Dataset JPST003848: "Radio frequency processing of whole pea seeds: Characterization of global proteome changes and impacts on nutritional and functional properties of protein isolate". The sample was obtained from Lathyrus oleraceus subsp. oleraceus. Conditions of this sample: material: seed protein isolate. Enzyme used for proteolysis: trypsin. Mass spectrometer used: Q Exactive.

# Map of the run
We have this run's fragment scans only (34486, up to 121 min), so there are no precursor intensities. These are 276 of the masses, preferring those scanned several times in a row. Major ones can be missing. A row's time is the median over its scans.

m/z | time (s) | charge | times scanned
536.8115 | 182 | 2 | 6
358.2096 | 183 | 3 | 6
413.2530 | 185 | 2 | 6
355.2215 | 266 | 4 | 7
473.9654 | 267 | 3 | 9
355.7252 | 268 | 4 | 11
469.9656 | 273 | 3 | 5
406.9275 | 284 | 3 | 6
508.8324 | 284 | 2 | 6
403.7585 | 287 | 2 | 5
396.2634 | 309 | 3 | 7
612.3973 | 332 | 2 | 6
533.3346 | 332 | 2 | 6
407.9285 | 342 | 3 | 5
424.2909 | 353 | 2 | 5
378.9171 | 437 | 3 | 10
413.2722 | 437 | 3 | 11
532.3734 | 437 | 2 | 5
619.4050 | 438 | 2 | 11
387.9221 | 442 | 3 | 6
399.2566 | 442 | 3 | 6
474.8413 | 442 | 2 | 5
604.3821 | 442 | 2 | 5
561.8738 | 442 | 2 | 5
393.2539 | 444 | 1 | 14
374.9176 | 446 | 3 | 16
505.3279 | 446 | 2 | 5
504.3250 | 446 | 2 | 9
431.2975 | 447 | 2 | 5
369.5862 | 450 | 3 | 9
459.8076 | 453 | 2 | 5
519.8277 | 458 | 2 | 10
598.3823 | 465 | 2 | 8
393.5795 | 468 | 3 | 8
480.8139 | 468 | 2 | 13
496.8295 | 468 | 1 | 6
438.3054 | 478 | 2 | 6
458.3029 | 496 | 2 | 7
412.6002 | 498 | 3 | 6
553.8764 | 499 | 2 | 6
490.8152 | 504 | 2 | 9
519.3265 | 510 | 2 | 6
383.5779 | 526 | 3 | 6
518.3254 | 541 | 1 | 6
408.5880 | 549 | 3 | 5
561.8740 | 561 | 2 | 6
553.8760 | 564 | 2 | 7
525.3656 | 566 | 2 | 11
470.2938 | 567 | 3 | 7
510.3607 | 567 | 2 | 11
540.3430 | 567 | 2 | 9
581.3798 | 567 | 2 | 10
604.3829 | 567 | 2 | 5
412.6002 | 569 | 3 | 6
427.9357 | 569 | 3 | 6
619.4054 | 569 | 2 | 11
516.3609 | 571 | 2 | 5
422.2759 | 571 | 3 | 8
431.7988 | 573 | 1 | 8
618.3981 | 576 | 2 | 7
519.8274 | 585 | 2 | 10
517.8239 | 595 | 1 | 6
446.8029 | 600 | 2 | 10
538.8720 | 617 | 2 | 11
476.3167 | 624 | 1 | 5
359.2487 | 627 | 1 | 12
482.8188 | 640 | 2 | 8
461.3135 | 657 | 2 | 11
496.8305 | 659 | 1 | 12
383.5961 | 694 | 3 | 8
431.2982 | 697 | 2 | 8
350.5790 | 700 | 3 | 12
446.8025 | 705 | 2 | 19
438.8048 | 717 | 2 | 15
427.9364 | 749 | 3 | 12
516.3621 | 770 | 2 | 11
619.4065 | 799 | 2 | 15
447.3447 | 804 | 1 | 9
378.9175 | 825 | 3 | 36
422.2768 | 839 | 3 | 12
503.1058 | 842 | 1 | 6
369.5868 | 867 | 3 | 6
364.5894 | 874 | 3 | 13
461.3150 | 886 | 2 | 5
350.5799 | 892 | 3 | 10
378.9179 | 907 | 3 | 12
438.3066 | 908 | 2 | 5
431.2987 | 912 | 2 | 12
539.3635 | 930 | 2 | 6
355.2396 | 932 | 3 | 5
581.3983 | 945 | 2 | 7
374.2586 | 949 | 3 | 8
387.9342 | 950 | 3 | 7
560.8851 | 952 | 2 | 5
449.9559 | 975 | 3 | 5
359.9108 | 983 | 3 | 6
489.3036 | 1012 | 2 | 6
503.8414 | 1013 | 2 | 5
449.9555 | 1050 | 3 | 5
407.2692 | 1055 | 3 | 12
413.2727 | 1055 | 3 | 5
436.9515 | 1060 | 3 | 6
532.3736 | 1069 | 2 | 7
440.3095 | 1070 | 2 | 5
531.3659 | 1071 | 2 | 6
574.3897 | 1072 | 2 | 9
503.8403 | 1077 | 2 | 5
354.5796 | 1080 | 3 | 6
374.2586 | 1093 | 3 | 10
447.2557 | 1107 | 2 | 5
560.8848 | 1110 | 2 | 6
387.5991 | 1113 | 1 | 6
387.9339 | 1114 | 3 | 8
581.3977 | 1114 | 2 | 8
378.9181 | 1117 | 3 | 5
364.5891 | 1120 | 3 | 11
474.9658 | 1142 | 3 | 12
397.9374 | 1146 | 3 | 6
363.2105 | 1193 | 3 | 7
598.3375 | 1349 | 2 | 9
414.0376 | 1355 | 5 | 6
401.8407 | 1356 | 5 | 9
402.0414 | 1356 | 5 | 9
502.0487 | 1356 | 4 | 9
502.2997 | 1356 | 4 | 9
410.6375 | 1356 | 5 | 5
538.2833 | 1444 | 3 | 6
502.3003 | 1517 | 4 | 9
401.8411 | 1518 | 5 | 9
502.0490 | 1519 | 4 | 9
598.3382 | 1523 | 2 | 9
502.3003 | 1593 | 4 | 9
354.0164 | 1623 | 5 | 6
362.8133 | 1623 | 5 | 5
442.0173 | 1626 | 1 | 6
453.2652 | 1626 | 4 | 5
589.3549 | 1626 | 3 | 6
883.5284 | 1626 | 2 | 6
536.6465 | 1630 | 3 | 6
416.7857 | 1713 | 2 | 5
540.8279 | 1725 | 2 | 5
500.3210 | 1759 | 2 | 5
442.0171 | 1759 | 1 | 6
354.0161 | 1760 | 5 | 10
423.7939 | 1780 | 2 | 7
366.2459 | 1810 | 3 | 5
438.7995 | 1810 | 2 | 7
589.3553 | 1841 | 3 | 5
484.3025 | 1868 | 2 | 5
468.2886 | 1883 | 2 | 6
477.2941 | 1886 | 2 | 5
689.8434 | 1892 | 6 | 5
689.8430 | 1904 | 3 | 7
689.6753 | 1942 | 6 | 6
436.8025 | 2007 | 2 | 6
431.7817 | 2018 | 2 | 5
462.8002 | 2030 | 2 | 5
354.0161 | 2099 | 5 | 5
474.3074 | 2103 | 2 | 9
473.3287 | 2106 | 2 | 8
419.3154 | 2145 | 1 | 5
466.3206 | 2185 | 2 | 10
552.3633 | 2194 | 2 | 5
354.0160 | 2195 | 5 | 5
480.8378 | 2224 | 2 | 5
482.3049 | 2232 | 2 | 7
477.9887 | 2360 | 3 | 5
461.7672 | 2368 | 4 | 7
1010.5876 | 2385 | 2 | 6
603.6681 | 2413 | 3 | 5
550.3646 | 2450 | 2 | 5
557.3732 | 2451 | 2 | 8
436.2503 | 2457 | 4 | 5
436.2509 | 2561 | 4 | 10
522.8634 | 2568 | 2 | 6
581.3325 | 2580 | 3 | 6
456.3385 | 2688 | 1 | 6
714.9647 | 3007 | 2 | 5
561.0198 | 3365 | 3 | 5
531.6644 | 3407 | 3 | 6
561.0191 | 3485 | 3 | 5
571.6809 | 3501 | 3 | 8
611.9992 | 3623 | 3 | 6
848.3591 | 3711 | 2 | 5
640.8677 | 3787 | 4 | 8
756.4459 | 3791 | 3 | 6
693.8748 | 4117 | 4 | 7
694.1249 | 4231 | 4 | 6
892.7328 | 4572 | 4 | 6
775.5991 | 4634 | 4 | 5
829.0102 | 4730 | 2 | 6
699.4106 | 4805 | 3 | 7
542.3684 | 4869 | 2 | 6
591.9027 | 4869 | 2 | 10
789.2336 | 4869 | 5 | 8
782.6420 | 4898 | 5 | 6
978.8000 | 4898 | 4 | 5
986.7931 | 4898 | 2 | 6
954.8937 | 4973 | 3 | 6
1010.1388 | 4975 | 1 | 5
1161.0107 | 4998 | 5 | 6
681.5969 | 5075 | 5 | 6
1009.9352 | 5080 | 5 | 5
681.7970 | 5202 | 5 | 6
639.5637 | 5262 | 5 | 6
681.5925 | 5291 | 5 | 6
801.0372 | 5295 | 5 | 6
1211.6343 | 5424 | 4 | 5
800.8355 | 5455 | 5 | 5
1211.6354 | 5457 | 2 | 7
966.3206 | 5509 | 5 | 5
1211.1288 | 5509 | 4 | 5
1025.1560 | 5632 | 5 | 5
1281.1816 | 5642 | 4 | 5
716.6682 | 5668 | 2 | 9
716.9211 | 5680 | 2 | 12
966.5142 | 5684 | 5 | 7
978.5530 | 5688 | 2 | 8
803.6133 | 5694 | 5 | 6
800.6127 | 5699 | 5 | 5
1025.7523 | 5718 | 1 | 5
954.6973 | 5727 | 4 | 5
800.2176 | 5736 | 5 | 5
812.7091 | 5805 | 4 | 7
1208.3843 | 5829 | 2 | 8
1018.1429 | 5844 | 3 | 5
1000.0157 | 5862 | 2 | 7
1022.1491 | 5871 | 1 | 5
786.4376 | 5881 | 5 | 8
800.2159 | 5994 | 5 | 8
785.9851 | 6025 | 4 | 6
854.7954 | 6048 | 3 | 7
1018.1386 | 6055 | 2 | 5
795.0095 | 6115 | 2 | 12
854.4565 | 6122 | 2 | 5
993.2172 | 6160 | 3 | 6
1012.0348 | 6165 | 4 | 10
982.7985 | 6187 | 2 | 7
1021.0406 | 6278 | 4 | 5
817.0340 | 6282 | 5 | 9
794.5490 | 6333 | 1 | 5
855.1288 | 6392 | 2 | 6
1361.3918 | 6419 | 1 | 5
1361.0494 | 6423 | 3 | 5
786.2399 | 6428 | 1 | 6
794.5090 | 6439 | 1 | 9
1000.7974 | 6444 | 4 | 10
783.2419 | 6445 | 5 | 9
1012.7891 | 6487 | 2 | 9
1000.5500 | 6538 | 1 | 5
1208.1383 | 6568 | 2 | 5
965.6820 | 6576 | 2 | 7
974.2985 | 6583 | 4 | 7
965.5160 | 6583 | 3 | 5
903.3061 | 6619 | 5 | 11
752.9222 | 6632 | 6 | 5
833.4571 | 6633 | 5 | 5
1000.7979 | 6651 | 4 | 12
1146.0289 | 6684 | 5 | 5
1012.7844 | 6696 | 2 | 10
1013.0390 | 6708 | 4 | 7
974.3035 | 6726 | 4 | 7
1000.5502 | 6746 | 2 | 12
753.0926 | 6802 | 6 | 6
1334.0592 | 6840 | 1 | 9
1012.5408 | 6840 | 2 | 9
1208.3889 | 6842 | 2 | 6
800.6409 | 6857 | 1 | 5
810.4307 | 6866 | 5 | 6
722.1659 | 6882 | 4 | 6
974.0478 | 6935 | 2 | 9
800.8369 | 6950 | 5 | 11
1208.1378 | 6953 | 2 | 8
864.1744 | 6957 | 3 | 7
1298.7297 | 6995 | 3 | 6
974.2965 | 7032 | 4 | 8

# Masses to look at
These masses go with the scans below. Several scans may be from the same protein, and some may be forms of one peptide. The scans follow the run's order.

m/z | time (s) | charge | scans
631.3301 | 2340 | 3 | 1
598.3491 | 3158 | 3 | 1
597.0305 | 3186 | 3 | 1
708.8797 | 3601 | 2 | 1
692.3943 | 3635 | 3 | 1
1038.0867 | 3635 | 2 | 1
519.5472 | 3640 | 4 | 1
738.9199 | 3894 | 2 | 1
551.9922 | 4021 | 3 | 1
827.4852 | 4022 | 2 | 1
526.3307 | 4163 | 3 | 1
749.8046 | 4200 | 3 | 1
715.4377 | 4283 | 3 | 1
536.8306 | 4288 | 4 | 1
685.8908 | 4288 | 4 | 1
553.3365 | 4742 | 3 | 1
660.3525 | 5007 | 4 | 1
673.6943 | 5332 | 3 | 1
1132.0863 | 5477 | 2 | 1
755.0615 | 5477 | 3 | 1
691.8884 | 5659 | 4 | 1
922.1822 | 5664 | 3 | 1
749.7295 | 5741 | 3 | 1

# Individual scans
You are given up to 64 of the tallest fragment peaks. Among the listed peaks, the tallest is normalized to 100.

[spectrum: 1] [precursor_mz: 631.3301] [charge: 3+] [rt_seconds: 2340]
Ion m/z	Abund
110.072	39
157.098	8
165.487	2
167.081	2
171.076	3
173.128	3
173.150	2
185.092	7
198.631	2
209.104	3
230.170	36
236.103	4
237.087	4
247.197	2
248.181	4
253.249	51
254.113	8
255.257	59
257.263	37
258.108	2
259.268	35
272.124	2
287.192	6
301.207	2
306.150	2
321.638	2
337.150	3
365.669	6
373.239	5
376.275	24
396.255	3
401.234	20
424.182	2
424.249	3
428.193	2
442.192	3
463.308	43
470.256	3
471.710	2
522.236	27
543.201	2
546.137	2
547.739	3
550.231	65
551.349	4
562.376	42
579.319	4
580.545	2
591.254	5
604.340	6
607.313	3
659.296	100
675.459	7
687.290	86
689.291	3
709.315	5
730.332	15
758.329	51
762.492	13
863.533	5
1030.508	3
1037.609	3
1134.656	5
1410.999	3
Peptide candidates: {"[+229.1629]-GNC[+45.9877]HAPSSTSIVSK[+229.1629]": "highly likely, 90%"}
Annotation: 659.296 [a4], 687.290 [b4], 550.231 [b3], 758.329 [b5], 463.308 [y2], 562.376 [y3], 110.072 [imm H], 230.170 [cleaved tag], 522.236 [a3], 376.275 [y1], 401.234 [b2], 730.332 [a5], 762.492 [y5], 157.098 [int(PS-CO)], 254.113 [int(PSS-H2O)], 675.459 [y4], 185.092 [int(PS)], 287.192 [b1], 1134.656 [y9], 863.533 [y6], 373.239 [a2], 1037.609 [y8], 209.104 [int(HA)], 471.710 [b7²⁺], 167.081 [int(PS-H2O)], 272.124 [int(PSS)], 428.193 [b6²⁺]

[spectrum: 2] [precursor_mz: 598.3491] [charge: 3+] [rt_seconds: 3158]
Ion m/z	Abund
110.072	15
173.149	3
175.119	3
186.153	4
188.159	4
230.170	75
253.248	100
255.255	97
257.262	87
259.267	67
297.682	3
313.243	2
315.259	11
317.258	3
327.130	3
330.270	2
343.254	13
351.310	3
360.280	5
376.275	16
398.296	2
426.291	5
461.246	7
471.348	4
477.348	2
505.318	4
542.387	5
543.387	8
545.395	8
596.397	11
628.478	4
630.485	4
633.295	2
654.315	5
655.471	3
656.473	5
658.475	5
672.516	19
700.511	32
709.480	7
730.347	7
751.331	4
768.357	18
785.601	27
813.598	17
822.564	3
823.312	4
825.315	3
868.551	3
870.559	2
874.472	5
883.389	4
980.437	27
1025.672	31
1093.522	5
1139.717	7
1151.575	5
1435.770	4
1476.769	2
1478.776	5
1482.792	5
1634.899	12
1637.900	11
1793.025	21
Peptide candidates: {"[+229.1629]-LK[+229.1629]LPDNC[+45.9877]EK[+229.1629]": "highly likely, 90%"}
Annotation: 230.170 [cleaved tag], 700.511 [b2], 1025.672 [b5], 980.437 [y6], 785.601 [a3], 1793.025 [prec], 672.516 [a2], 768.357 [y4], 813.598 [b3], 376.275 [y1], 343.254 [b1], 315.259 [a1], 1139.717 [b6], 1093.522 [y7], 654.315 [y3], 505.318 [y2], 751.331 [y4-NH3], 883.389 [y5], 327.130 [int(PDN)], 398.296 [b3-H2O²⁺]

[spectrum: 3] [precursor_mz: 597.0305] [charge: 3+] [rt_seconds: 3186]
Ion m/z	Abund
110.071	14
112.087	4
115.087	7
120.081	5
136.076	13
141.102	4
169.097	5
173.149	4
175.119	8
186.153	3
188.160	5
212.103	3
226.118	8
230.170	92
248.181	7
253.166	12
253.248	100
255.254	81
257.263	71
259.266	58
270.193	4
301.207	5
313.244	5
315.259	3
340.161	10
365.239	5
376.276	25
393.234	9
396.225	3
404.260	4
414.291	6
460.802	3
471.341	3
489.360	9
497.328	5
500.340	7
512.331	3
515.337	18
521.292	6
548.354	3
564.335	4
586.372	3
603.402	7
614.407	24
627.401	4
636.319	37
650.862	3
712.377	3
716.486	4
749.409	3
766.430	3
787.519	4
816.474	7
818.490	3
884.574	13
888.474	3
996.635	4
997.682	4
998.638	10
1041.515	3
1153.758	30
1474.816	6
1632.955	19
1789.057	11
Peptide candidates: {"(tmt)-YQDLRPALNLK(tmt)": "almost certain, 99%"}
Annotation: 230.170 [cleaved tag], 636.319 [b3], 1153.758 [y8], 376.276 [y1], 884.574 [y6], 136.076 [imm Y], 393.234 [b1], 489.360 [y2], 603.402 [y3], 521.292 [b2], 365.239 [a1], 716.486 [y4], 787.519 [y5], 112.087 [imm R-NH3], 888.474 [b5-NH3], 512.331 [y7-NH3²⁺], 396.225 [int(PALN)], 650.862 [b9²⁺], 586.372 [y3-NH3], 749.409 [b4]

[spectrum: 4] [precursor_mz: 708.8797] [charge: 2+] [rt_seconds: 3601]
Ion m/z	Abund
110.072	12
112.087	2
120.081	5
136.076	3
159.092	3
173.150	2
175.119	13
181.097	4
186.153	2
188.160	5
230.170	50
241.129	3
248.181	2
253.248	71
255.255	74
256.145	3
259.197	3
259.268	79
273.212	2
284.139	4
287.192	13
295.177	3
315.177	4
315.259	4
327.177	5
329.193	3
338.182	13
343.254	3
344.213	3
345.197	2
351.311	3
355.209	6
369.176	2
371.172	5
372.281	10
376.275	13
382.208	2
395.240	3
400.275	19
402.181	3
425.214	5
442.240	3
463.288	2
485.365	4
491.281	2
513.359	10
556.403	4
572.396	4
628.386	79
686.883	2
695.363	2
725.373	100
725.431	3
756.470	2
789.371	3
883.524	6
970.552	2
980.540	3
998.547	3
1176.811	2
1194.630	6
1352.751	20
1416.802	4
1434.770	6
Peptide candidates: {"(tmt)-GLLDPWSPM(ox)R": "highly likely, 90%", "(tmt)-GLLDPWSP(ox)MR": "less likely, 10%"}
Annotation (best match): 725.373 [y6-CH4SO], 628.386 [b4], 230.170 [cleaved tag], 400.275 [b2], 175.119 [y1], 287.192 [b1], 513.359 [b3], 372.281 [a2], 355.209 [y3-CH4SO], 371.172 [int(PWS)], 485.365 [a3], 998.547 [b7], 259.197 [a1], 980.540 [b7-H2O], 789.371 [y6], 402.181 [y3-NH3], 159.092 [imm W], 442.240 [y4-CH4SO], 112.087 [imm R-NH3], 970.552 [a7]

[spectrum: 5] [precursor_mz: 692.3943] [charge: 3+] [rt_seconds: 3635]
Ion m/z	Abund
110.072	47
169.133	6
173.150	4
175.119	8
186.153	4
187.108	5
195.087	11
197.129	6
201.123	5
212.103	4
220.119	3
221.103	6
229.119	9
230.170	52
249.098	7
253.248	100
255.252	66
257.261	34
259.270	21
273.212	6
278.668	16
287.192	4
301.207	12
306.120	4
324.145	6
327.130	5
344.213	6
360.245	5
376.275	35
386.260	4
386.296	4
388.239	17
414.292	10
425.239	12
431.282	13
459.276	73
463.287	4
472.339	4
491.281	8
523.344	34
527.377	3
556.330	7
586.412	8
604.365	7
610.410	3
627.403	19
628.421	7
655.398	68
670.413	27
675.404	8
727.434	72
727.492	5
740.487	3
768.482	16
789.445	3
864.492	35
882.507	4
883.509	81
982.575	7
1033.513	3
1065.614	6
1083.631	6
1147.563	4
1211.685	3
Peptide candidates: {"(tmt)-GTAPVIDVTQHGFFK(tmt)": "almost certain, 99%"}
Annotation: 883.509 [b7], 459.276 [b3], 727.434 [y4], 655.398 [b5], 230.170 [cleaved tag], 110.072 [imm H], 864.492 [y5], 376.275 [y1], 523.344 [y2], 670.413 [y3], 627.403 [a5], 388.239 [b2], 768.482 [b6], 431.282 [a3], 425.239 [int(PVID)], 195.087 [int(HG)], 229.119 [int(ID)], 556.330 [b4], 982.575 [b8], 169.133 [int(PV-CO)], 1065.614 [b9-H2O], 197.129 [int(PV)], 1083.631 [b9], 360.245 [a2], 201.123 [int(VT)], 287.192 [b1], 740.487 [a6], 1211.685 [b10]

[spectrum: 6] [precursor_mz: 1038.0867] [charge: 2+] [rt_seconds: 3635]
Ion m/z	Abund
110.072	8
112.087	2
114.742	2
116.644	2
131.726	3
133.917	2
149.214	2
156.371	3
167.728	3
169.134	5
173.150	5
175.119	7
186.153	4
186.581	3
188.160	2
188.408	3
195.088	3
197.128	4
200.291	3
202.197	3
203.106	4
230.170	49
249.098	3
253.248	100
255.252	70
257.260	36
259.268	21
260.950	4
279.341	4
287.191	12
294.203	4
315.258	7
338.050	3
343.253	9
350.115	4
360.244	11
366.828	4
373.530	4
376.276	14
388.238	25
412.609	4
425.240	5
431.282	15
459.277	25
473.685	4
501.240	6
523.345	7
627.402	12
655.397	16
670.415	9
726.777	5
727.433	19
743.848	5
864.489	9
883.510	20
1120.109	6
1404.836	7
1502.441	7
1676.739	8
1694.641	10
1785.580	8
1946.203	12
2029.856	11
The same neutral mass as scan 5, in a different charge state and at about the same time. Recurring here: scan 5's b3, b5, b7, y1, y2, y3, y4 and y5.
Peptide candidates: {"(tmt)-GTAPVIDVTQHGFFK(tmt)": "almost certain, 99%"}
Annotation: 230.170 [cleaved tag], 459.277 [b3], 388.238 [b2], 883.510 [b7], 727.433 [y4], 655.397 [b5], 431.282 [a3], 376.276 [y1], 627.402 [a5], 287.191 [b1], 360.244 [a2], 670.415 [y3], 864.489 [y5], 110.072 [imm H], 523.345 [y2], 425.240 [int(PVID)]

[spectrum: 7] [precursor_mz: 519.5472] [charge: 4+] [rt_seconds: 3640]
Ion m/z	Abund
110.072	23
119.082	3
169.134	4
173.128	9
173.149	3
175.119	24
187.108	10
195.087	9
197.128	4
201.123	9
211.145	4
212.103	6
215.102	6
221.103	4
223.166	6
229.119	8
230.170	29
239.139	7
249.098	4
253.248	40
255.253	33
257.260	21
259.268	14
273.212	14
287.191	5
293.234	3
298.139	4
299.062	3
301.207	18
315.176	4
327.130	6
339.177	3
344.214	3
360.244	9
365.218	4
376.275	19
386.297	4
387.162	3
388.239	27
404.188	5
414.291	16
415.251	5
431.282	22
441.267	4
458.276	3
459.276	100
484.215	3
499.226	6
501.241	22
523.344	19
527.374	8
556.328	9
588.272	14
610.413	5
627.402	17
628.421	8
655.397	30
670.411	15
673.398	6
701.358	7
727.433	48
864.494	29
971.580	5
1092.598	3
Same neutral mass as scan 6, at another charge and at about the same time. Shared peaks include scan 6's b2, b3, b5, y1, y2, y3, y4 and y5.
Peptide candidates: {"(tmt)-GTAPVIDVTQHGFFK(tmt)": "almost certain, 99%"}
Annotation: 459.276 [b3], 727.433 [y4], 655.397 [b5], 230.170 [cleaved tag], 864.494 [y5], 388.239 [b2], 110.072 [imm H], 431.282 [a3], 523.344 [y2], 376.275 [y1], 627.402 [a5], 670.411 [y3], 187.108 [int(DV-CO)], 360.244 [a2], 195.087 [int(HG)], 173.128 [int(VT-CO)], 556.328 [b4], 201.123 [int(VT)], 229.119 [int(ID)], 215.102 [int(DV)], 287.191 [b1], 441.267 [b3-H2O], 169.134 [int(PV-CO)], 197.128 [int(PV)]

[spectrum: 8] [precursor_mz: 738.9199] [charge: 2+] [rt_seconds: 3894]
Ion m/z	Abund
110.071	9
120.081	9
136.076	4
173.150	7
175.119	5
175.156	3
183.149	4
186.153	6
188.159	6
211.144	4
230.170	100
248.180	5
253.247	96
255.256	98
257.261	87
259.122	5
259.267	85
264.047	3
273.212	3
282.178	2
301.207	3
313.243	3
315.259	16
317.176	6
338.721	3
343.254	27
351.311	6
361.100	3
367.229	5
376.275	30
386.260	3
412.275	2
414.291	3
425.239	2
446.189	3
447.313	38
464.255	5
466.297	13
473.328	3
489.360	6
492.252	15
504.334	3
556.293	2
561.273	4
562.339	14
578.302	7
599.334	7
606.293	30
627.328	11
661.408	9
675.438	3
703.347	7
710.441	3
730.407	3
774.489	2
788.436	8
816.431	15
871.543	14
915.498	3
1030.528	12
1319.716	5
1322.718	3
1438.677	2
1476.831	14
Peptide candidates: {"[+229.1629]-LC[+45.9877]NPLVDAK[+229.1629]": "highly likely, 90%"}
Annotation: 230.170 [cleaved tag], 447.313 [y2], 376.275 [y1], 606.293 [b3], 343.254 [b1], 315.259 [a1], 492.252 [b2], 816.431 [b5], 1476.831 [prec], 871.543 [y6], 562.339 [y3], 1030.528 [b7], 661.408 [y4], 788.436 [a5], 578.302 [a3], 703.347 [b4], 464.255 [a2], 361.100 [int(C[+45.9877]NP)], 915.498 [b6], 730.407 [prec-NH3²⁺], 774.489 [y5], 425.239 [int(PLVD)]

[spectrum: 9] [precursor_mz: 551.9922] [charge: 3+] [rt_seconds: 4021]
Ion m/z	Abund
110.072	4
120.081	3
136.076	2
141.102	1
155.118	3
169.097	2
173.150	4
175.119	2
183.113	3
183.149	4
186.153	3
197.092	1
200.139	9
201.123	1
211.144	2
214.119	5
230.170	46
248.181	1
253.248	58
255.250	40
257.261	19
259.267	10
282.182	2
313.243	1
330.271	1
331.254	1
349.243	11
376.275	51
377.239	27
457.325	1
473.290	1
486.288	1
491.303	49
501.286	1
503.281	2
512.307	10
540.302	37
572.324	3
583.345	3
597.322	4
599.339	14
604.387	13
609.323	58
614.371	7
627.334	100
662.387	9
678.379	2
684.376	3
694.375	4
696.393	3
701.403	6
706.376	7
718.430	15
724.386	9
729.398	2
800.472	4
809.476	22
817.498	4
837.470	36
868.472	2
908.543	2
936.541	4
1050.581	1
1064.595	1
Peptide candidates: {"(tmt)-FYSPIVNIDK(tmt)": "almost certain, 99%"}
Annotation: 627.334 [b3], 609.323 [b3-H2O], 376.275 [y1], 491.303 [y2], 230.170 [cleaved tag], 540.302 [b2], 837.470 [b5], 377.239 [b1], 809.476 [a5], 718.430 [y4], 599.339 [a3], 604.387 [y3], 349.243 [a1], 512.307 [a2], 724.386 [b4], 706.376 [b4-H2O], 701.403 [y4-NH3], 214.119 [int(VN)], 183.149 [int(PI-CO)], 817.498 [y5], 936.541 [b6], 800.472 [y5-NH3], 120.081 [imm F], 696.393 [a4], 136.076 [imm Y], 908.543 [a6], 211.144 [int(PI)], 1050.581 [b7], 473.290 [y2-H2O]

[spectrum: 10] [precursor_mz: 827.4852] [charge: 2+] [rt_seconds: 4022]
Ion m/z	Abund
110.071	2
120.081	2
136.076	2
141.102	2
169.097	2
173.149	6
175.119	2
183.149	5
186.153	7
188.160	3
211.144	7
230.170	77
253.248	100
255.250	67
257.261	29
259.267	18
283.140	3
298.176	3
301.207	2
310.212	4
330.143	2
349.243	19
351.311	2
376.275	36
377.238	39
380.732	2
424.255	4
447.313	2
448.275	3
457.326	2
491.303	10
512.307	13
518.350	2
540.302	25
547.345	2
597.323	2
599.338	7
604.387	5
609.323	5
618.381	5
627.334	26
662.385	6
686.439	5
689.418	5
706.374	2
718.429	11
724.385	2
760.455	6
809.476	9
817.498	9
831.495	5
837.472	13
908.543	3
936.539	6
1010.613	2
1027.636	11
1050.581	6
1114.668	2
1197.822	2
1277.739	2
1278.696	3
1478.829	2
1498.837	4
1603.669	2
The same neutral mass as scan 9, at another charge and at about the same time. The peaks in common include scan 9's b5, b6, b7, y1, y2, y3, y4 and y5.
Peptide candidates: {"(tmt)-FYSPIVNIDK(tmt)": "almost certain, 99%"}
Annotation: 230.170 [cleaved tag], 377.238 [b1], 376.275 [y1], 627.334 [b3], 540.302 [b2], 349.243 [a1], 512.307 [a2], 837.472 [b5], 1027.636 [y7], 718.429 [y4], 491.303 [y2], 817.498 [y5], 809.476 [a5], 599.338 [a3], 936.539 [b6], 1050.581 [b7], 604.387 [y3], 609.323 [b3-H2O], 310.212 [int(PIV)], 424.255 [int(PIVN)], 1278.696 [b9], 298.176 [int(SPI)], 908.543 [a6], 706.374 [b4-H2O], 136.076 [imm Y], 1277.739 [y9], 1114.668 [y8], 724.385 [b4], 1010.613 [y7-NH3], 120.081 [imm F]

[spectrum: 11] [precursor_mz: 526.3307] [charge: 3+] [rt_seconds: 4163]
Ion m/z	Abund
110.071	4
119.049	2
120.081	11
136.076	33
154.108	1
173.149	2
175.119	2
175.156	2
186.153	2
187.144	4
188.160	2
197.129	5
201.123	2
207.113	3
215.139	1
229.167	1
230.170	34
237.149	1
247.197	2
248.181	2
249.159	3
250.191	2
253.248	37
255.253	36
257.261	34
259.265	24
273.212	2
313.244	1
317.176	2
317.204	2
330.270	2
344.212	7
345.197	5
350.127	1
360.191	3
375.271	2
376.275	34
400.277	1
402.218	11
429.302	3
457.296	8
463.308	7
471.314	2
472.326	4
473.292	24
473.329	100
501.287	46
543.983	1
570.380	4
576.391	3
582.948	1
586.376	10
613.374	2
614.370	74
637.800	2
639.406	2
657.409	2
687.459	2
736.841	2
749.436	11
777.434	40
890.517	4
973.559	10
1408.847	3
Peptide candidates: {"(tmt)-DGVLYITIPK(tmt)": "almost certain, 99%"}
Annotation: 473.329 [y2], 614.370 [b4], 501.287 [b3], 777.434 [b5], 230.170 [cleaved tag], 376.275 [y1], 136.076 [imm Y], 473.292 [a3], 402.218 [b2], 749.436 [a5], 586.376 [a4], 973.559 [b7-H2O], 197.129 [int(IT-H2O)], 345.197 [b1], 890.517 [b6], 187.144 [int(IT-CO)], 687.459 [y4], 317.204 [a1], 215.139 [int(IT)]

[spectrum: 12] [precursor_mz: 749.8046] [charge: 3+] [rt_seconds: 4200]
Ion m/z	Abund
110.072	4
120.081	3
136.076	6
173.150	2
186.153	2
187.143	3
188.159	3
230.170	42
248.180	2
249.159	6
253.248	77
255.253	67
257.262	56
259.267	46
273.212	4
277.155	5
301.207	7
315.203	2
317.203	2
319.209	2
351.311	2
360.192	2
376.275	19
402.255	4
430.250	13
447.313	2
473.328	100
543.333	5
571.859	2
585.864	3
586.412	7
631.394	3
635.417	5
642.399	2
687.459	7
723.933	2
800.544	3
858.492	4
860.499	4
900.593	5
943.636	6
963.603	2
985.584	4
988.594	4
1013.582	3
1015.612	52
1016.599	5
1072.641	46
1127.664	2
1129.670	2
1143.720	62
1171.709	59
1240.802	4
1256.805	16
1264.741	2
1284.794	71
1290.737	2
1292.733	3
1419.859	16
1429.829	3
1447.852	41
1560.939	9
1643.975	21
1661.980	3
Compared with scan 11, the neutral mass is about 670.42 Da heavier. Shared peaks include scan 11's y1, y2 and y4. Moved by the same mass: scan 11's b1 to 1015.612 (b5 here), b2 to 1072.641 (b6 here), b3 to 1171.709 (b7 here), b4 to 1284.794 (b8 here), b5 to 1447.852 (b9 here).
Peptide candidates: {"(tmt)-AELK(tmt)DGVLYITIPK(tmt)": "almost certain, 99%"}
Annotation: 473.328 [y2], 1284.794 [b8], 1143.720 [a7], 1171.709 [b7], 1015.612 [b5], 1072.641 [b6], 230.170 [cleaved tag], 1447.852 [b9], 1643.975 [b11-H2O], 376.275 [y1], 1419.859 [a9], 1256.805 [a8], 430.250 [b2], 1560.939 [b10], 301.207 [b1], 586.412 [y3], 687.459 [y4], 136.076 [imm Y], 249.159 [int(LY-CO)], 277.155 [int(LY)], 543.333 [b3], 900.593 [b4], 402.255 [a2], 273.212 [a1], 800.544 [y5], 1661.980 [b11], 963.603 [y6]

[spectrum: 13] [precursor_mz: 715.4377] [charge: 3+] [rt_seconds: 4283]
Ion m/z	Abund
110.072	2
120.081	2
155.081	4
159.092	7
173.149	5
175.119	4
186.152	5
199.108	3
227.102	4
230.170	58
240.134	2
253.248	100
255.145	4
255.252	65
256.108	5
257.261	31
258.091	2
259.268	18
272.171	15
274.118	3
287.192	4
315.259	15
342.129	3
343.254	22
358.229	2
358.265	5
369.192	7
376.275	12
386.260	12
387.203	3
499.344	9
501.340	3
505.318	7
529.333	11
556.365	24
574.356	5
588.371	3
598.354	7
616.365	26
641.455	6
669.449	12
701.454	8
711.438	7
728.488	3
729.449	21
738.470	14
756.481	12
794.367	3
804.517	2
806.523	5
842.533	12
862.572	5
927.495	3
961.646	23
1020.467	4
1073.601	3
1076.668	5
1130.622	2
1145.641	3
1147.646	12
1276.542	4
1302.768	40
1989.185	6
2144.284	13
Peptide candidates: {"(tmt)-LWSLIPEDVK(tmt)EK(tmt)": "almost certain, 99%"}
Annotation: 230.170 [cleaved tag], 1302.768 [y7], 616.365 [b3], 961.646 [y4], 343.254 [b1], 729.449 [b4], 315.259 [a1], 2144.284 [prec], 376.275 [y1], 842.533 [b5], 529.333 [b2], 701.454 [a4], 369.192 [int(WSL-H2O)], 711.438 [b4-H2O], 598.354 [b3-H2O], 159.092 [imm W], 505.318 [y2], 358.265 [y1-H2O], 862.572 [y3], 1076.668 [y5], 342.129 [int(PED)], 927.495 [int(PEDVK(tmt)E)], 588.371 [a3], 501.340 [a2], 387.203 [int(WSL)]

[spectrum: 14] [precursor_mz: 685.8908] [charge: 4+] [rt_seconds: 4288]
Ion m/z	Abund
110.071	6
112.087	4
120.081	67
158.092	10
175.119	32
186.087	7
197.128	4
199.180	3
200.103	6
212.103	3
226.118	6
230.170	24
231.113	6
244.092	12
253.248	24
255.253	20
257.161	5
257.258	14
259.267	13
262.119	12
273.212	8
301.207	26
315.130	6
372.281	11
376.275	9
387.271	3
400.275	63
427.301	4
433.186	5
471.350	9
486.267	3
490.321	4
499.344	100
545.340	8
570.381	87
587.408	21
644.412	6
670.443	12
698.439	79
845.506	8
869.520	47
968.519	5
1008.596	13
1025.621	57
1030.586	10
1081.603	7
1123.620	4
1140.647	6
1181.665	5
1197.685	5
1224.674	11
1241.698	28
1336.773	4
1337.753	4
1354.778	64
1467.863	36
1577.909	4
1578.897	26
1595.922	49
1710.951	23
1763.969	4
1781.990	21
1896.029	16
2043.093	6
Peptide candidates: {"(tmt)-AVVAQFNADQLLTDRPQVSALVR": "almost certain, 99%"}
Annotation: 499.344 [b3], 570.381 [b4], 698.439 [b5], 120.081 [imm F], 1354.778 [y12], 400.275 [b2], 1025.621 [y9], 1595.922 [y14], 869.520 [y8], 1467.863 [y13], 175.119 [y1], 1241.698 [y11], 1578.897 [y14-NH3], 301.207 [b1], 230.170 [cleaved tag], 1710.951 [y15], 1781.990 [y16], 1896.029 [y17], 1008.596 [y9-NH3], 262.119 [int(FN)], 244.092 [int(DQ)], 670.443 [a5], 372.281 [a2], 1224.674 [y11-NH3], 1030.586 [b8], 158.092 [y1-NH3], 471.350 [a3], 545.340 [y5], 273.212 [a1], 845.506 [b6], 186.087 [int(NA)], 226.118 [int(PQ)], 200.103 [int(AQ)], 644.412 [y6], 1140.647 [y10], 315.130 [int(ADQ)], 2043.093 [y18], 257.161 [y2-NH3], 1763.969 [y16-H2O], 1336.773 [y12-H2O], 1123.620 [y10-NH3], 1337.753 [y12-NH3], 112.087 [imm R-NH3], 1577.909 [y14-H2O], 387.271 [y3], 486.267 [int(LTDR)]

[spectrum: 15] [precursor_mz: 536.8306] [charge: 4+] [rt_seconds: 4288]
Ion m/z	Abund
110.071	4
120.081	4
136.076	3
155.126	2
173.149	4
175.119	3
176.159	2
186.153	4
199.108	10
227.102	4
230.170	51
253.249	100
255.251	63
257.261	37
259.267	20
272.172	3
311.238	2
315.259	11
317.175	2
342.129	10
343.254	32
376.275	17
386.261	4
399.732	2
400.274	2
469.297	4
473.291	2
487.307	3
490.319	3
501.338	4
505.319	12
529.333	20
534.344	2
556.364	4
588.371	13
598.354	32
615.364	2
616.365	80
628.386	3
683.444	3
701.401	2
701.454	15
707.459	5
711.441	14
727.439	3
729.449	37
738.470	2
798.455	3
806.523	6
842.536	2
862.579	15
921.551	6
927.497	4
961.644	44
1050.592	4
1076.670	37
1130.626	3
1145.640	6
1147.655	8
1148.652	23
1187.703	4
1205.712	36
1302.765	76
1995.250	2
Same neutral mass as scan 13, at another charge and at about the same time. Recurring here: scan 13's b4, b5, y1, y2, y3, y4, y5 and y7.
Peptide candidates: {"(tmt)-LWSLIPEDVK(tmt)EK(tmt)": "almost certain, 99%"}
Annotation: 616.365 [b3], 1302.765 [y7], 230.170 [cleaved tag], 961.644 [y4], 729.449 [b4], 1076.670 [y5], 1205.712 [y6], 598.354 [b3-H2O], 343.254 [b1], 529.333 [b2], 376.275 [y1], 862.579 [y3], 701.454 [a4], 711.441 [b4-H2O], 588.371 [a3], 505.319 [y2], 315.259 [a1], 199.108 [int(PE-CO)], 342.129 [int(PED)], 227.102 [int(PE)], 1187.703 [y6-H2O], 501.338 [a2], 927.497 [int(PEDVK(tmt)E)], 798.455 [int(PEDVK(tmt))], 487.307 [y2-H2O], 842.536 [b5], 701.401 [int(EDVK(tmt))]

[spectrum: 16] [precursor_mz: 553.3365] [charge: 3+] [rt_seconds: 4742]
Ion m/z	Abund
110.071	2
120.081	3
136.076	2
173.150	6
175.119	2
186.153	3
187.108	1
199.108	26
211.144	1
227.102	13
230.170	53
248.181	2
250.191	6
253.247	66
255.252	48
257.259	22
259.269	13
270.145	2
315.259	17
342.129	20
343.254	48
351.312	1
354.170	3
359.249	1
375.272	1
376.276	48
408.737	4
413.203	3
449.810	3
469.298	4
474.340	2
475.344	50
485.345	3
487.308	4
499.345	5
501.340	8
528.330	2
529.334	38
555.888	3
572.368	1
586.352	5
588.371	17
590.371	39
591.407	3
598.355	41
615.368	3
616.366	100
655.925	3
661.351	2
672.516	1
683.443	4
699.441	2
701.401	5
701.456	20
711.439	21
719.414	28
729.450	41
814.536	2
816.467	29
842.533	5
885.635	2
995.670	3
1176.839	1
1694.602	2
Compared with scan 13, the neutral mass is about 486.30 Da lighter. Shared peaks include that scan's b1, b2, b3, b4, b5 and y1. Moved by the same mass: scan 13's y4 to 475.344 (y2 here), y5 to 590.371 (y3 here), y7 to 816.467 (y5 here).
Peptide candidates: {"(tmt)-LWSLIPEDVK(tmt)": "almost certain, 99%"}
Annotation: 616.366 [b3], 230.170 [cleaved tag], 475.344 [y2], 343.254 [b1], 376.276 [y1], 598.355 [b3-H2O], 729.450 [b4], 590.371 [y3], 529.334 [b2], 816.467 [y5], 719.414 [y4], 199.108 [int(PE-CO)], 711.439 [b4-H2O], 701.456 [a4], 342.129 [int(PED)], 315.259 [a1], 588.371 [a3], 227.102 [int(PE)], 501.340 [a2], 701.401 [y4-H2O], 842.533 [b5], 408.737 [y5²⁺], 814.536 [a5], 359.249 [y1-NH3], 211.144 [int(IP)]

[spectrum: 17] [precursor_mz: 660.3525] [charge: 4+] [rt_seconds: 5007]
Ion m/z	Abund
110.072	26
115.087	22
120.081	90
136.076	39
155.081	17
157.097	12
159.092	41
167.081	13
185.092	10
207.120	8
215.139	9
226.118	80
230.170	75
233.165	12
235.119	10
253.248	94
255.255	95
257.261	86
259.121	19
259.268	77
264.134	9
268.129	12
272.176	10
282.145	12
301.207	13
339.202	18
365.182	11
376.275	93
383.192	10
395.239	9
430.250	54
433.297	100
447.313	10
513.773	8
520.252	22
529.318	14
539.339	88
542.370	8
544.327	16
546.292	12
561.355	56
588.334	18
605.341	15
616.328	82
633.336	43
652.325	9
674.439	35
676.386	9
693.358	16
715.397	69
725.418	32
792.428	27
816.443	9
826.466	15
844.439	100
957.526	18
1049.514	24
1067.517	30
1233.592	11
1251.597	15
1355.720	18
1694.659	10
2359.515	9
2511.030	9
Peptide candidates: {"(tmt)-AEWVELTPGAPPSTFTWYK(tmt)": "almost certain, 99%"}
Annotation: 844.439 [b5], 376.275 [y1], 120.081 [imm F], 539.339 [y2], 616.328 [b3], 226.118 [int(PGA)], 230.170 [cleaved tag], 715.397 [b4], 430.250 [b2], 159.092 [imm W], 136.076 [imm Y], 725.418 [y3], 957.526 [b6], 1355.720 [y9], 588.334 [a3], 826.466 [y4], 301.207 [b1], 282.145 [int(PPS)], 383.192 [int(PPST)], 816.443 [a5], 264.134 [int(PPS-H2O)]

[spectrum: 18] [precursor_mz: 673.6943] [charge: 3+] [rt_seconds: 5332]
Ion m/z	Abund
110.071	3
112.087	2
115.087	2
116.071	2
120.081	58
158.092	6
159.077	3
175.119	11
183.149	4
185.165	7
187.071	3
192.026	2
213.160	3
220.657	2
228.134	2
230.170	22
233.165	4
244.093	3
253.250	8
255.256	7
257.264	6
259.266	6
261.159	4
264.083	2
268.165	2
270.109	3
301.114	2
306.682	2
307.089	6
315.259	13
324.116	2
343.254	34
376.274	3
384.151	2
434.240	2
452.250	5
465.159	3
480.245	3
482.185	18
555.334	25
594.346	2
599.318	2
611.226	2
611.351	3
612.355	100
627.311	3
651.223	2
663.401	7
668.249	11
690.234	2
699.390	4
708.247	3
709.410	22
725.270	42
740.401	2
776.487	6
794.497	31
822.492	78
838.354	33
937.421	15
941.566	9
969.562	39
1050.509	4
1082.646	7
Peptide candidates: {"[+229.1629]-IPDGPIFLVIGGEGTC[+45.9877]R": "highly likely, 90%"}
Annotation: 612.355 [b4], 822.492 [b6], 120.081 [imm F], 725.270 [y7], 969.562 [b7], 343.254 [b1], 838.354 [y8], 794.497 [a6], 555.334 [b3], 709.410 [b5], 230.170 [cleaved tag], 482.185 [y4], 937.421 [y9], 315.259 [a1], 668.249 [y6], 175.119 [y1], 941.566 [a7], 185.165 [int(LV-CO)], 1082.646 [b8], 158.092 [y1-NH3], 307.089 [y2-NH3], 1050.509 [y10], 233.165 [int(IF-CO)], 261.159 [int(IF)], 244.093 [int(GGE)], 627.311 [int(PDGPIF)], 708.247 [y7-NH3], 270.109 [int(PDG)], 187.071 [int(GE)], 213.160 [int(LV)], 465.159 [y4-NH3], 159.077 [int(GT)], 480.245 [int(PDGPI)], 324.116 [y2], 651.223 [y6-NH3], 611.226 [y5], 594.346 [b4-H2O], 228.134 [int(IGG)], 112.087 [imm R-NH3], 301.114 [int(GGEG)], 268.165 [int(GPI)]

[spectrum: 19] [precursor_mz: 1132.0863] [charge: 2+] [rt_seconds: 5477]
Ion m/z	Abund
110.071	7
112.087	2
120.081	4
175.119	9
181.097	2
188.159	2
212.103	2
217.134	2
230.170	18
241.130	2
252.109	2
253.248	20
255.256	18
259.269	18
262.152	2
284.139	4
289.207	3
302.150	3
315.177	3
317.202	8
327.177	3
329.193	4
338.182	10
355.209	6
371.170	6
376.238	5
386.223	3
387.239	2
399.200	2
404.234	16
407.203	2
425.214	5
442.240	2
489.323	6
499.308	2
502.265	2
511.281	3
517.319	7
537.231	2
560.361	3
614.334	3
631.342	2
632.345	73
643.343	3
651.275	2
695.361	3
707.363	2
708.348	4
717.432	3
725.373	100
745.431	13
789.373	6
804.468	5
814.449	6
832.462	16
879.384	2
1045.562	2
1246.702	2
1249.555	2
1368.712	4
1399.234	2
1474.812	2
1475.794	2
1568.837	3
Against scan 4, the neutral mass is about 846.41 Da heavier. The peaks in common include scan 4's y1 and y6. Shifted by that mass: scan 4's b4 to 1474.812 (b12 here).
Peptide candidates: {"(tmt)-SSIDISPFGLLDPWSPM(ox)R": "almost certain, 99%"}
Annotation: 725.373 [y6-CH4SO], 632.345 [b4], 230.170 [cleaved tag], 832.462 [b6], 404.234 [b2], 745.431 [b5], 175.119 [y1], 317.202 [b1], 517.319 [b3], 489.323 [a3], 789.373 [y6], 355.209 [y3-CH4SO], 814.449 [b6-H2O], 371.170 [int(PWS)], 376.238 [a2], 804.468 [a6], 120.081 [imm F], 289.207 [a1], 302.150 [int(PFG)], 386.223 [b2-H2O], 614.334 [b4-H2O], 717.432 [a5], 643.343 [int(PFGLLD)], 1474.812 [b12], 442.240 [y4-CH4SO], 499.308 [b3-H2O], 112.087 [imm R-NH3]

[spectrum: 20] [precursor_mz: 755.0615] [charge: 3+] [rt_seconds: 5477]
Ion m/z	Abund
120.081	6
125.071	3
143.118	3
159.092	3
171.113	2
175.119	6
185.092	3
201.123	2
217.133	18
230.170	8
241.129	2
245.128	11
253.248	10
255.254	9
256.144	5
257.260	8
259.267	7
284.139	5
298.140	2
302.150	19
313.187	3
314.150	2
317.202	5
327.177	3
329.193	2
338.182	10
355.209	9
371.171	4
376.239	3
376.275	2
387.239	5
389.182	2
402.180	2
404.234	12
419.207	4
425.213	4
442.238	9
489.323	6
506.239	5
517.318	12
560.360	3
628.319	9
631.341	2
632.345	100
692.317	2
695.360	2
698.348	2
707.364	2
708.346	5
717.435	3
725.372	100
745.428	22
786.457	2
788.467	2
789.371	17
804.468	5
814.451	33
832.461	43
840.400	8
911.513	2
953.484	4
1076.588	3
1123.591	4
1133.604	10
Same neutral mass as scan 19, in a different charge state and at about the same time. Recurring here: that scan's b1, b2, b3, b4, b5, b6, y1 and y6.
Peptide candidates: {"(tmt)-SSIDISPFGLLDPWSPM(ox)R": "almost certain, 99%"}
Annotation: 632.345 [b4], 725.372 [y6-CH4SO], 832.461 [b6], 814.451 [b6-H2O], 745.428 [b5], 302.150 [int(PFG)], 217.133 [int(PF-CO)], 789.371 [y6], 404.234 [b2], 517.318 [b3], 245.128 [int(PF)], 1133.604 [b9], 355.209 [y3-CH4SO], 442.238 [y4-CH4SO], 628.319 [y5-CH4SO], 230.170 [cleaved tag], 840.400 [y7-CH4SO], 489.323 [a3], 175.119 [y1], 120.081 [imm F], 506.239 [y4], 284.139 [int(PW)], 804.468 [a6], 317.202 [b1], 256.144 [int(PW-CO)], 1123.591 [y10-CH4SO], 419.207 [y3], 953.484 [y8-CH4SO], 371.171 [int(PWS)], 185.092 [int(SP)], 159.092 [imm W], 717.435 [a5], 376.239 [a2], 143.118 [int(GL-CO)], 1076.588 [b8], 402.180 [y3-NH3], 389.182 [int(SPFG)], 201.123 [int(SI)], 692.317 [y5], 171.113 [int(GL)]

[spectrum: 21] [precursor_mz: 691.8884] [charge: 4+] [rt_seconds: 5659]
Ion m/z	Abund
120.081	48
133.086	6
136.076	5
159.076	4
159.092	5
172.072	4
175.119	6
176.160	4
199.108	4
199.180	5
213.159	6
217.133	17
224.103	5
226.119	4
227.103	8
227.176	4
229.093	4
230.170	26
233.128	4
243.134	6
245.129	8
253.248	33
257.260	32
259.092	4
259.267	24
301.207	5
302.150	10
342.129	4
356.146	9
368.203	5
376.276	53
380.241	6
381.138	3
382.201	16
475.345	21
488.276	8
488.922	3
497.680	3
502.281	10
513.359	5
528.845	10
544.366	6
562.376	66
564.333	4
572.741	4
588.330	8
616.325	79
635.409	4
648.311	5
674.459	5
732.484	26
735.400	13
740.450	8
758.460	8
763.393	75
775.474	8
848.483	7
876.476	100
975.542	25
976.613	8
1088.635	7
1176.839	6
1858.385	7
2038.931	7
Peptide candidates: {"(tmt)-ASNNFLVILEETGGNPFGISVK(tmt)": "almost certain, 99%"}
Annotation: 876.476 [b6], 616.325 [b4], 763.393 [b5], 562.376 [y3], 376.276 [y1], 120.081 [imm F], 230.170 [cleaved tag], 732.484 [y5], 975.542 [b7], 475.345 [y2], 217.133 [int(PF-CO)], 735.400 [a5], 502.281 [b3], 302.150 [int(PFG)], 588.330 [a4], 245.129 [int(PF)], 848.483 [a6], 1088.635 [b8], 213.159 [int(LV)], 544.366 [y3-H2O], 243.134 [int(LE)], 199.180 [int(IL-CO)], 301.207 [b1], 159.076 [int(TG)], 259.092 [int(EE)], 227.176 [int(IL)], 172.072 [int(GN)], 229.093 [int(NN)]

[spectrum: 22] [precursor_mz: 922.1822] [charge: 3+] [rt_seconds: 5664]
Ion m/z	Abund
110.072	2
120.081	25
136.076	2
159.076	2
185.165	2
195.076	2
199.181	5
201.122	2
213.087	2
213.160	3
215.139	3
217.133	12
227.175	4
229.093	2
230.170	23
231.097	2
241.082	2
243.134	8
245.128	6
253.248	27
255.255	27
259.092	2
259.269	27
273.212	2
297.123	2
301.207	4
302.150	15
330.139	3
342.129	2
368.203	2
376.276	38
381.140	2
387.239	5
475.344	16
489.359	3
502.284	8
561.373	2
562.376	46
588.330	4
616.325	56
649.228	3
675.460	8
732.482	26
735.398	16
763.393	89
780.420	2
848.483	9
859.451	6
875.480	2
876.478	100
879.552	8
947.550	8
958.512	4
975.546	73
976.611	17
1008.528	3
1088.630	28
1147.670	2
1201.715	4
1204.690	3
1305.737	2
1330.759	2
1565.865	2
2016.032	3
The same neutral mass as scan 21, at another charge and at about the same time. The peaks in common include that scan's b5, b6, b7, b8, y1, y2, y3 and y5.
Peptide candidates: {"(tmt)-ASNNFLVILEETGGNPFGISVK(tmt)": "almost certain, 99%"}
Annotation: 876.478 [b6], 763.393 [b5], 975.546 [b7], 616.325 [b4], 562.376 [y3], 376.276 [y1], 1088.630 [b8], 732.482 [y5], 120.081 [imm F], 230.170 [cleaved tag], 976.611 [y7], 475.344 [y2], 735.398 [a5], 302.150 [int(PFG)], 217.133 [int(PF-CO)], 848.483 [a6], 243.134 [int(LE)], 675.460 [y4], 502.284 [b3], 879.552 [y6], 947.550 [a7], 245.128 [int(PF)], 859.451 [b6-NH3], 199.181 [int(IL-CO)], 227.175 [int(IL)], 588.330 [a4], 301.207 [b1], 1201.715 [b9], 958.512 [b7-NH3], 1204.690 [y10], 215.139 [int(LE-CO)], 2016.032 [b17-NH3], 213.160 [int(LV)], 330.139 [int(TGGN)], 229.093 [int(NN)], 201.122 [int(IS)], 1305.737 [y11], 159.076 [int(TG)], 241.082 [int(EE-H2O)], 259.092 [int(EE)], 185.165 [int(LV-CO)], 213.087 [int(ET-H2O)], 273.212 [a1], 1147.670 [y9], 231.097 [int(ET)], 1330.759 [b10]

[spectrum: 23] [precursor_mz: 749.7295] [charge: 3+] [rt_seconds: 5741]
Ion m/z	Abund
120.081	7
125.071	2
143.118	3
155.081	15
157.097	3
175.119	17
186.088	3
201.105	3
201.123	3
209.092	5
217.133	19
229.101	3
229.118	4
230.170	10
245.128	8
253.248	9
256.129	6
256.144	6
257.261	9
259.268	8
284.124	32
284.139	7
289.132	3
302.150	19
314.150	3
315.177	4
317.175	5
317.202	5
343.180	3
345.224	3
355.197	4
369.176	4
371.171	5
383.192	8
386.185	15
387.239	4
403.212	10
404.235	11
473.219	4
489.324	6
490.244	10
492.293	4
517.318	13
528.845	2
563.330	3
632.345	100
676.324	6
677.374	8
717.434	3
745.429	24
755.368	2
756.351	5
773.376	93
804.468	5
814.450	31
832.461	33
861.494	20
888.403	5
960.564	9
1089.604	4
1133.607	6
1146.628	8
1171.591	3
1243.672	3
Against scan 19, the neutral mass is about 15.99 Da lighter. Shared peaks include that scan's b1, b2, b3, b4, b5, b6 and y1. Moved by the same mass: that scan's y6 to 773.376.
Peptide candidates: {"(tmt)-SSIDISPFGLLDPWSPMR": "almost certain, 99%"}
Annotation: 632.345 [b4], 773.376 [y6], 832.461 [b6], 814.450 [b6-H2O], 745.429 [b5], 217.133 [int(PF-CO)], 302.150 [int(PFG)], 175.119 [y1], 386.185 [y3-NH3], 517.318 [b3], 404.235 [b2], 230.170 [cleaved tag], 403.212 [y3], 490.244 [y4], 245.128 [int(PF)], 284.139 [int(PW)], 120.081 [imm F], 489.324 [a3], 676.324 [y5], 256.144 [int(PW-CO)], 1133.607 [b9], 888.403 [y7], 804.468 [a6], 317.202 [b1], 756.351 [y6-NH3], 371.171 [int(PWS)], 473.219 [y4-NH3], 229.118 [int(ID)], 717.434 [a5], 201.105 [int(PM-CO)], 201.123 [int(SI)], 1171.591 [y10], 229.101 [int(PM)], 289.132 [y2-NH3], 755.368 [y6-H2O]

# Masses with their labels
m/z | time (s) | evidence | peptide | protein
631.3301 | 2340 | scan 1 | [+229.1629]-GNC[+45.9877]HAPSSTSIVSK[+229.1629] | Beta-galactosidase (A0A9D4VLY0)
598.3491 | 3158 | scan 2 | [+229.1629]-LK[+229.1629]LPDNC[+45.9877]EK[+229.1629] | HSP21
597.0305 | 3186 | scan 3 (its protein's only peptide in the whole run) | (tmt)-YQDLRPALNLK(tmt) | LsmAD domain-containing protein (A0A9D4XLI3) (rests on one peptide)
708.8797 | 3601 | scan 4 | (tmt)-GLLDPWSPM(ox)R (site uncertain) | HSP21
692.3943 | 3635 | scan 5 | (tmt)-GTAPVIDVTQHGFFK(tmt) | 60S ribosomal protein L27a-3 (A0A9D5B606)
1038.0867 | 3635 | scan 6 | (tmt)-GTAPVIDVTQHGFFK(tmt) | 60S ribosomal protein L27a-3 (A0A9D5B606)
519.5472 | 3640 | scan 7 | (tmt)-GTAPVIDVTQHGFFK(tmt) | 60S ribosomal protein L27a-3 (A0A9D5B606)
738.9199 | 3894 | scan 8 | [+229.1629]-LC[+45.9877]NPLVDAK[+229.1629] | Serine protease eda2 (A0A9D4XE43)
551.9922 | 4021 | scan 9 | (tmt)-FYSPIVNIDK(tmt) | 60S ribosomal protein L27a-3 (A0A9D5B606)
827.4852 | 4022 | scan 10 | (tmt)-FYSPIVNIDK(tmt) | 60S ribosomal protein L27a-3 (A0A9D5B606)
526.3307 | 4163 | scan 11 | (tmt)-DGVLYITIPK(tmt) | HSP21
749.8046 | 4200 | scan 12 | (tmt)-AELK(tmt)DGVLYITIPK(tmt) | HSP21
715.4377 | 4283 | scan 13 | (tmt)-LWSLIPEDVK(tmt)EK(tmt) | 60S ribosomal protein L27a-3 (A0A9D5B606)
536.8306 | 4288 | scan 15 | (tmt)-LWSLIPEDVK(tmt)EK(tmt) | 60S ribosomal protein L27a-3 (A0A9D5B606)
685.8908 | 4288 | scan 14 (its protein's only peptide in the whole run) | (tmt)-AVVAQFNADQLLTDRPQVSALVR | Prohibitin (A0A9D4X0K8) (rests on one peptide)
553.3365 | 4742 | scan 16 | (tmt)-LWSLIPEDVK(tmt) | 60S ribosomal protein L27a-3 (A0A9D5B606)
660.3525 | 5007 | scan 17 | (tmt)-AEWVELTPGAPPSTFTWYK(tmt) | Beta-galactosidase (A0A9D4VLY0)
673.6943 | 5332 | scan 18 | [+229.1629]-IPDGPIFLVIGGEGTC[+45.9877]R | Serine protease eda2 (A0A9D4XE43)
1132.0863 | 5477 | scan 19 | (tmt)-SSIDISPFGLLDPWSPM(ox)R | HSP21
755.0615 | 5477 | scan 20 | (tmt)-SSIDISPFGLLDPWSPM(ox)R | HSP21
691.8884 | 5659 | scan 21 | (tmt)-ASNNFLVILEETGGNPFGISVK(tmt) | Beta-galactosidase (A0A9D4VLY0)
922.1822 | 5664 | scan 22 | (tmt)-ASNNFLVILEETGGNPFGISVK(tmt) | Beta-galactosidase (A0A9D4VLY0)
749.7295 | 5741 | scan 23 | (tmt)-SSIDISPFGLLDPWSPMR | HSP21

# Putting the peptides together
- Scans 1, 17, 21 and 22: 3 peptides of Beta-galactosidase (KIW84_071897, A0A9D4VLY0). These scans cover residues 643-661, 741-762 and 834-847 of its 893 residues.
- Scans 2, 4, 11, 12, 19, 20 and 23: 5 peptides of Small heat shock protein, chloroplastic (HSP21, P09886). These scans cover residues 83-100, 193-201 and 206-219 of its 232 residues.
- Scans 5, 6, 7, 9, 10, 13, 15 and 16: 4 peptides of 60S ribosomal protein L27a-3 (KIW84_023057, A0A9D5B606). These scans cover residues 68-89 and 95-109 of its 148 residues.
- Scans 8 and 18: 2 peptides of Serine protease eda2 (KIW84_042964, A0A9D4XE43). These scans cover residues 78-94 and 281-289 of its 487 residues.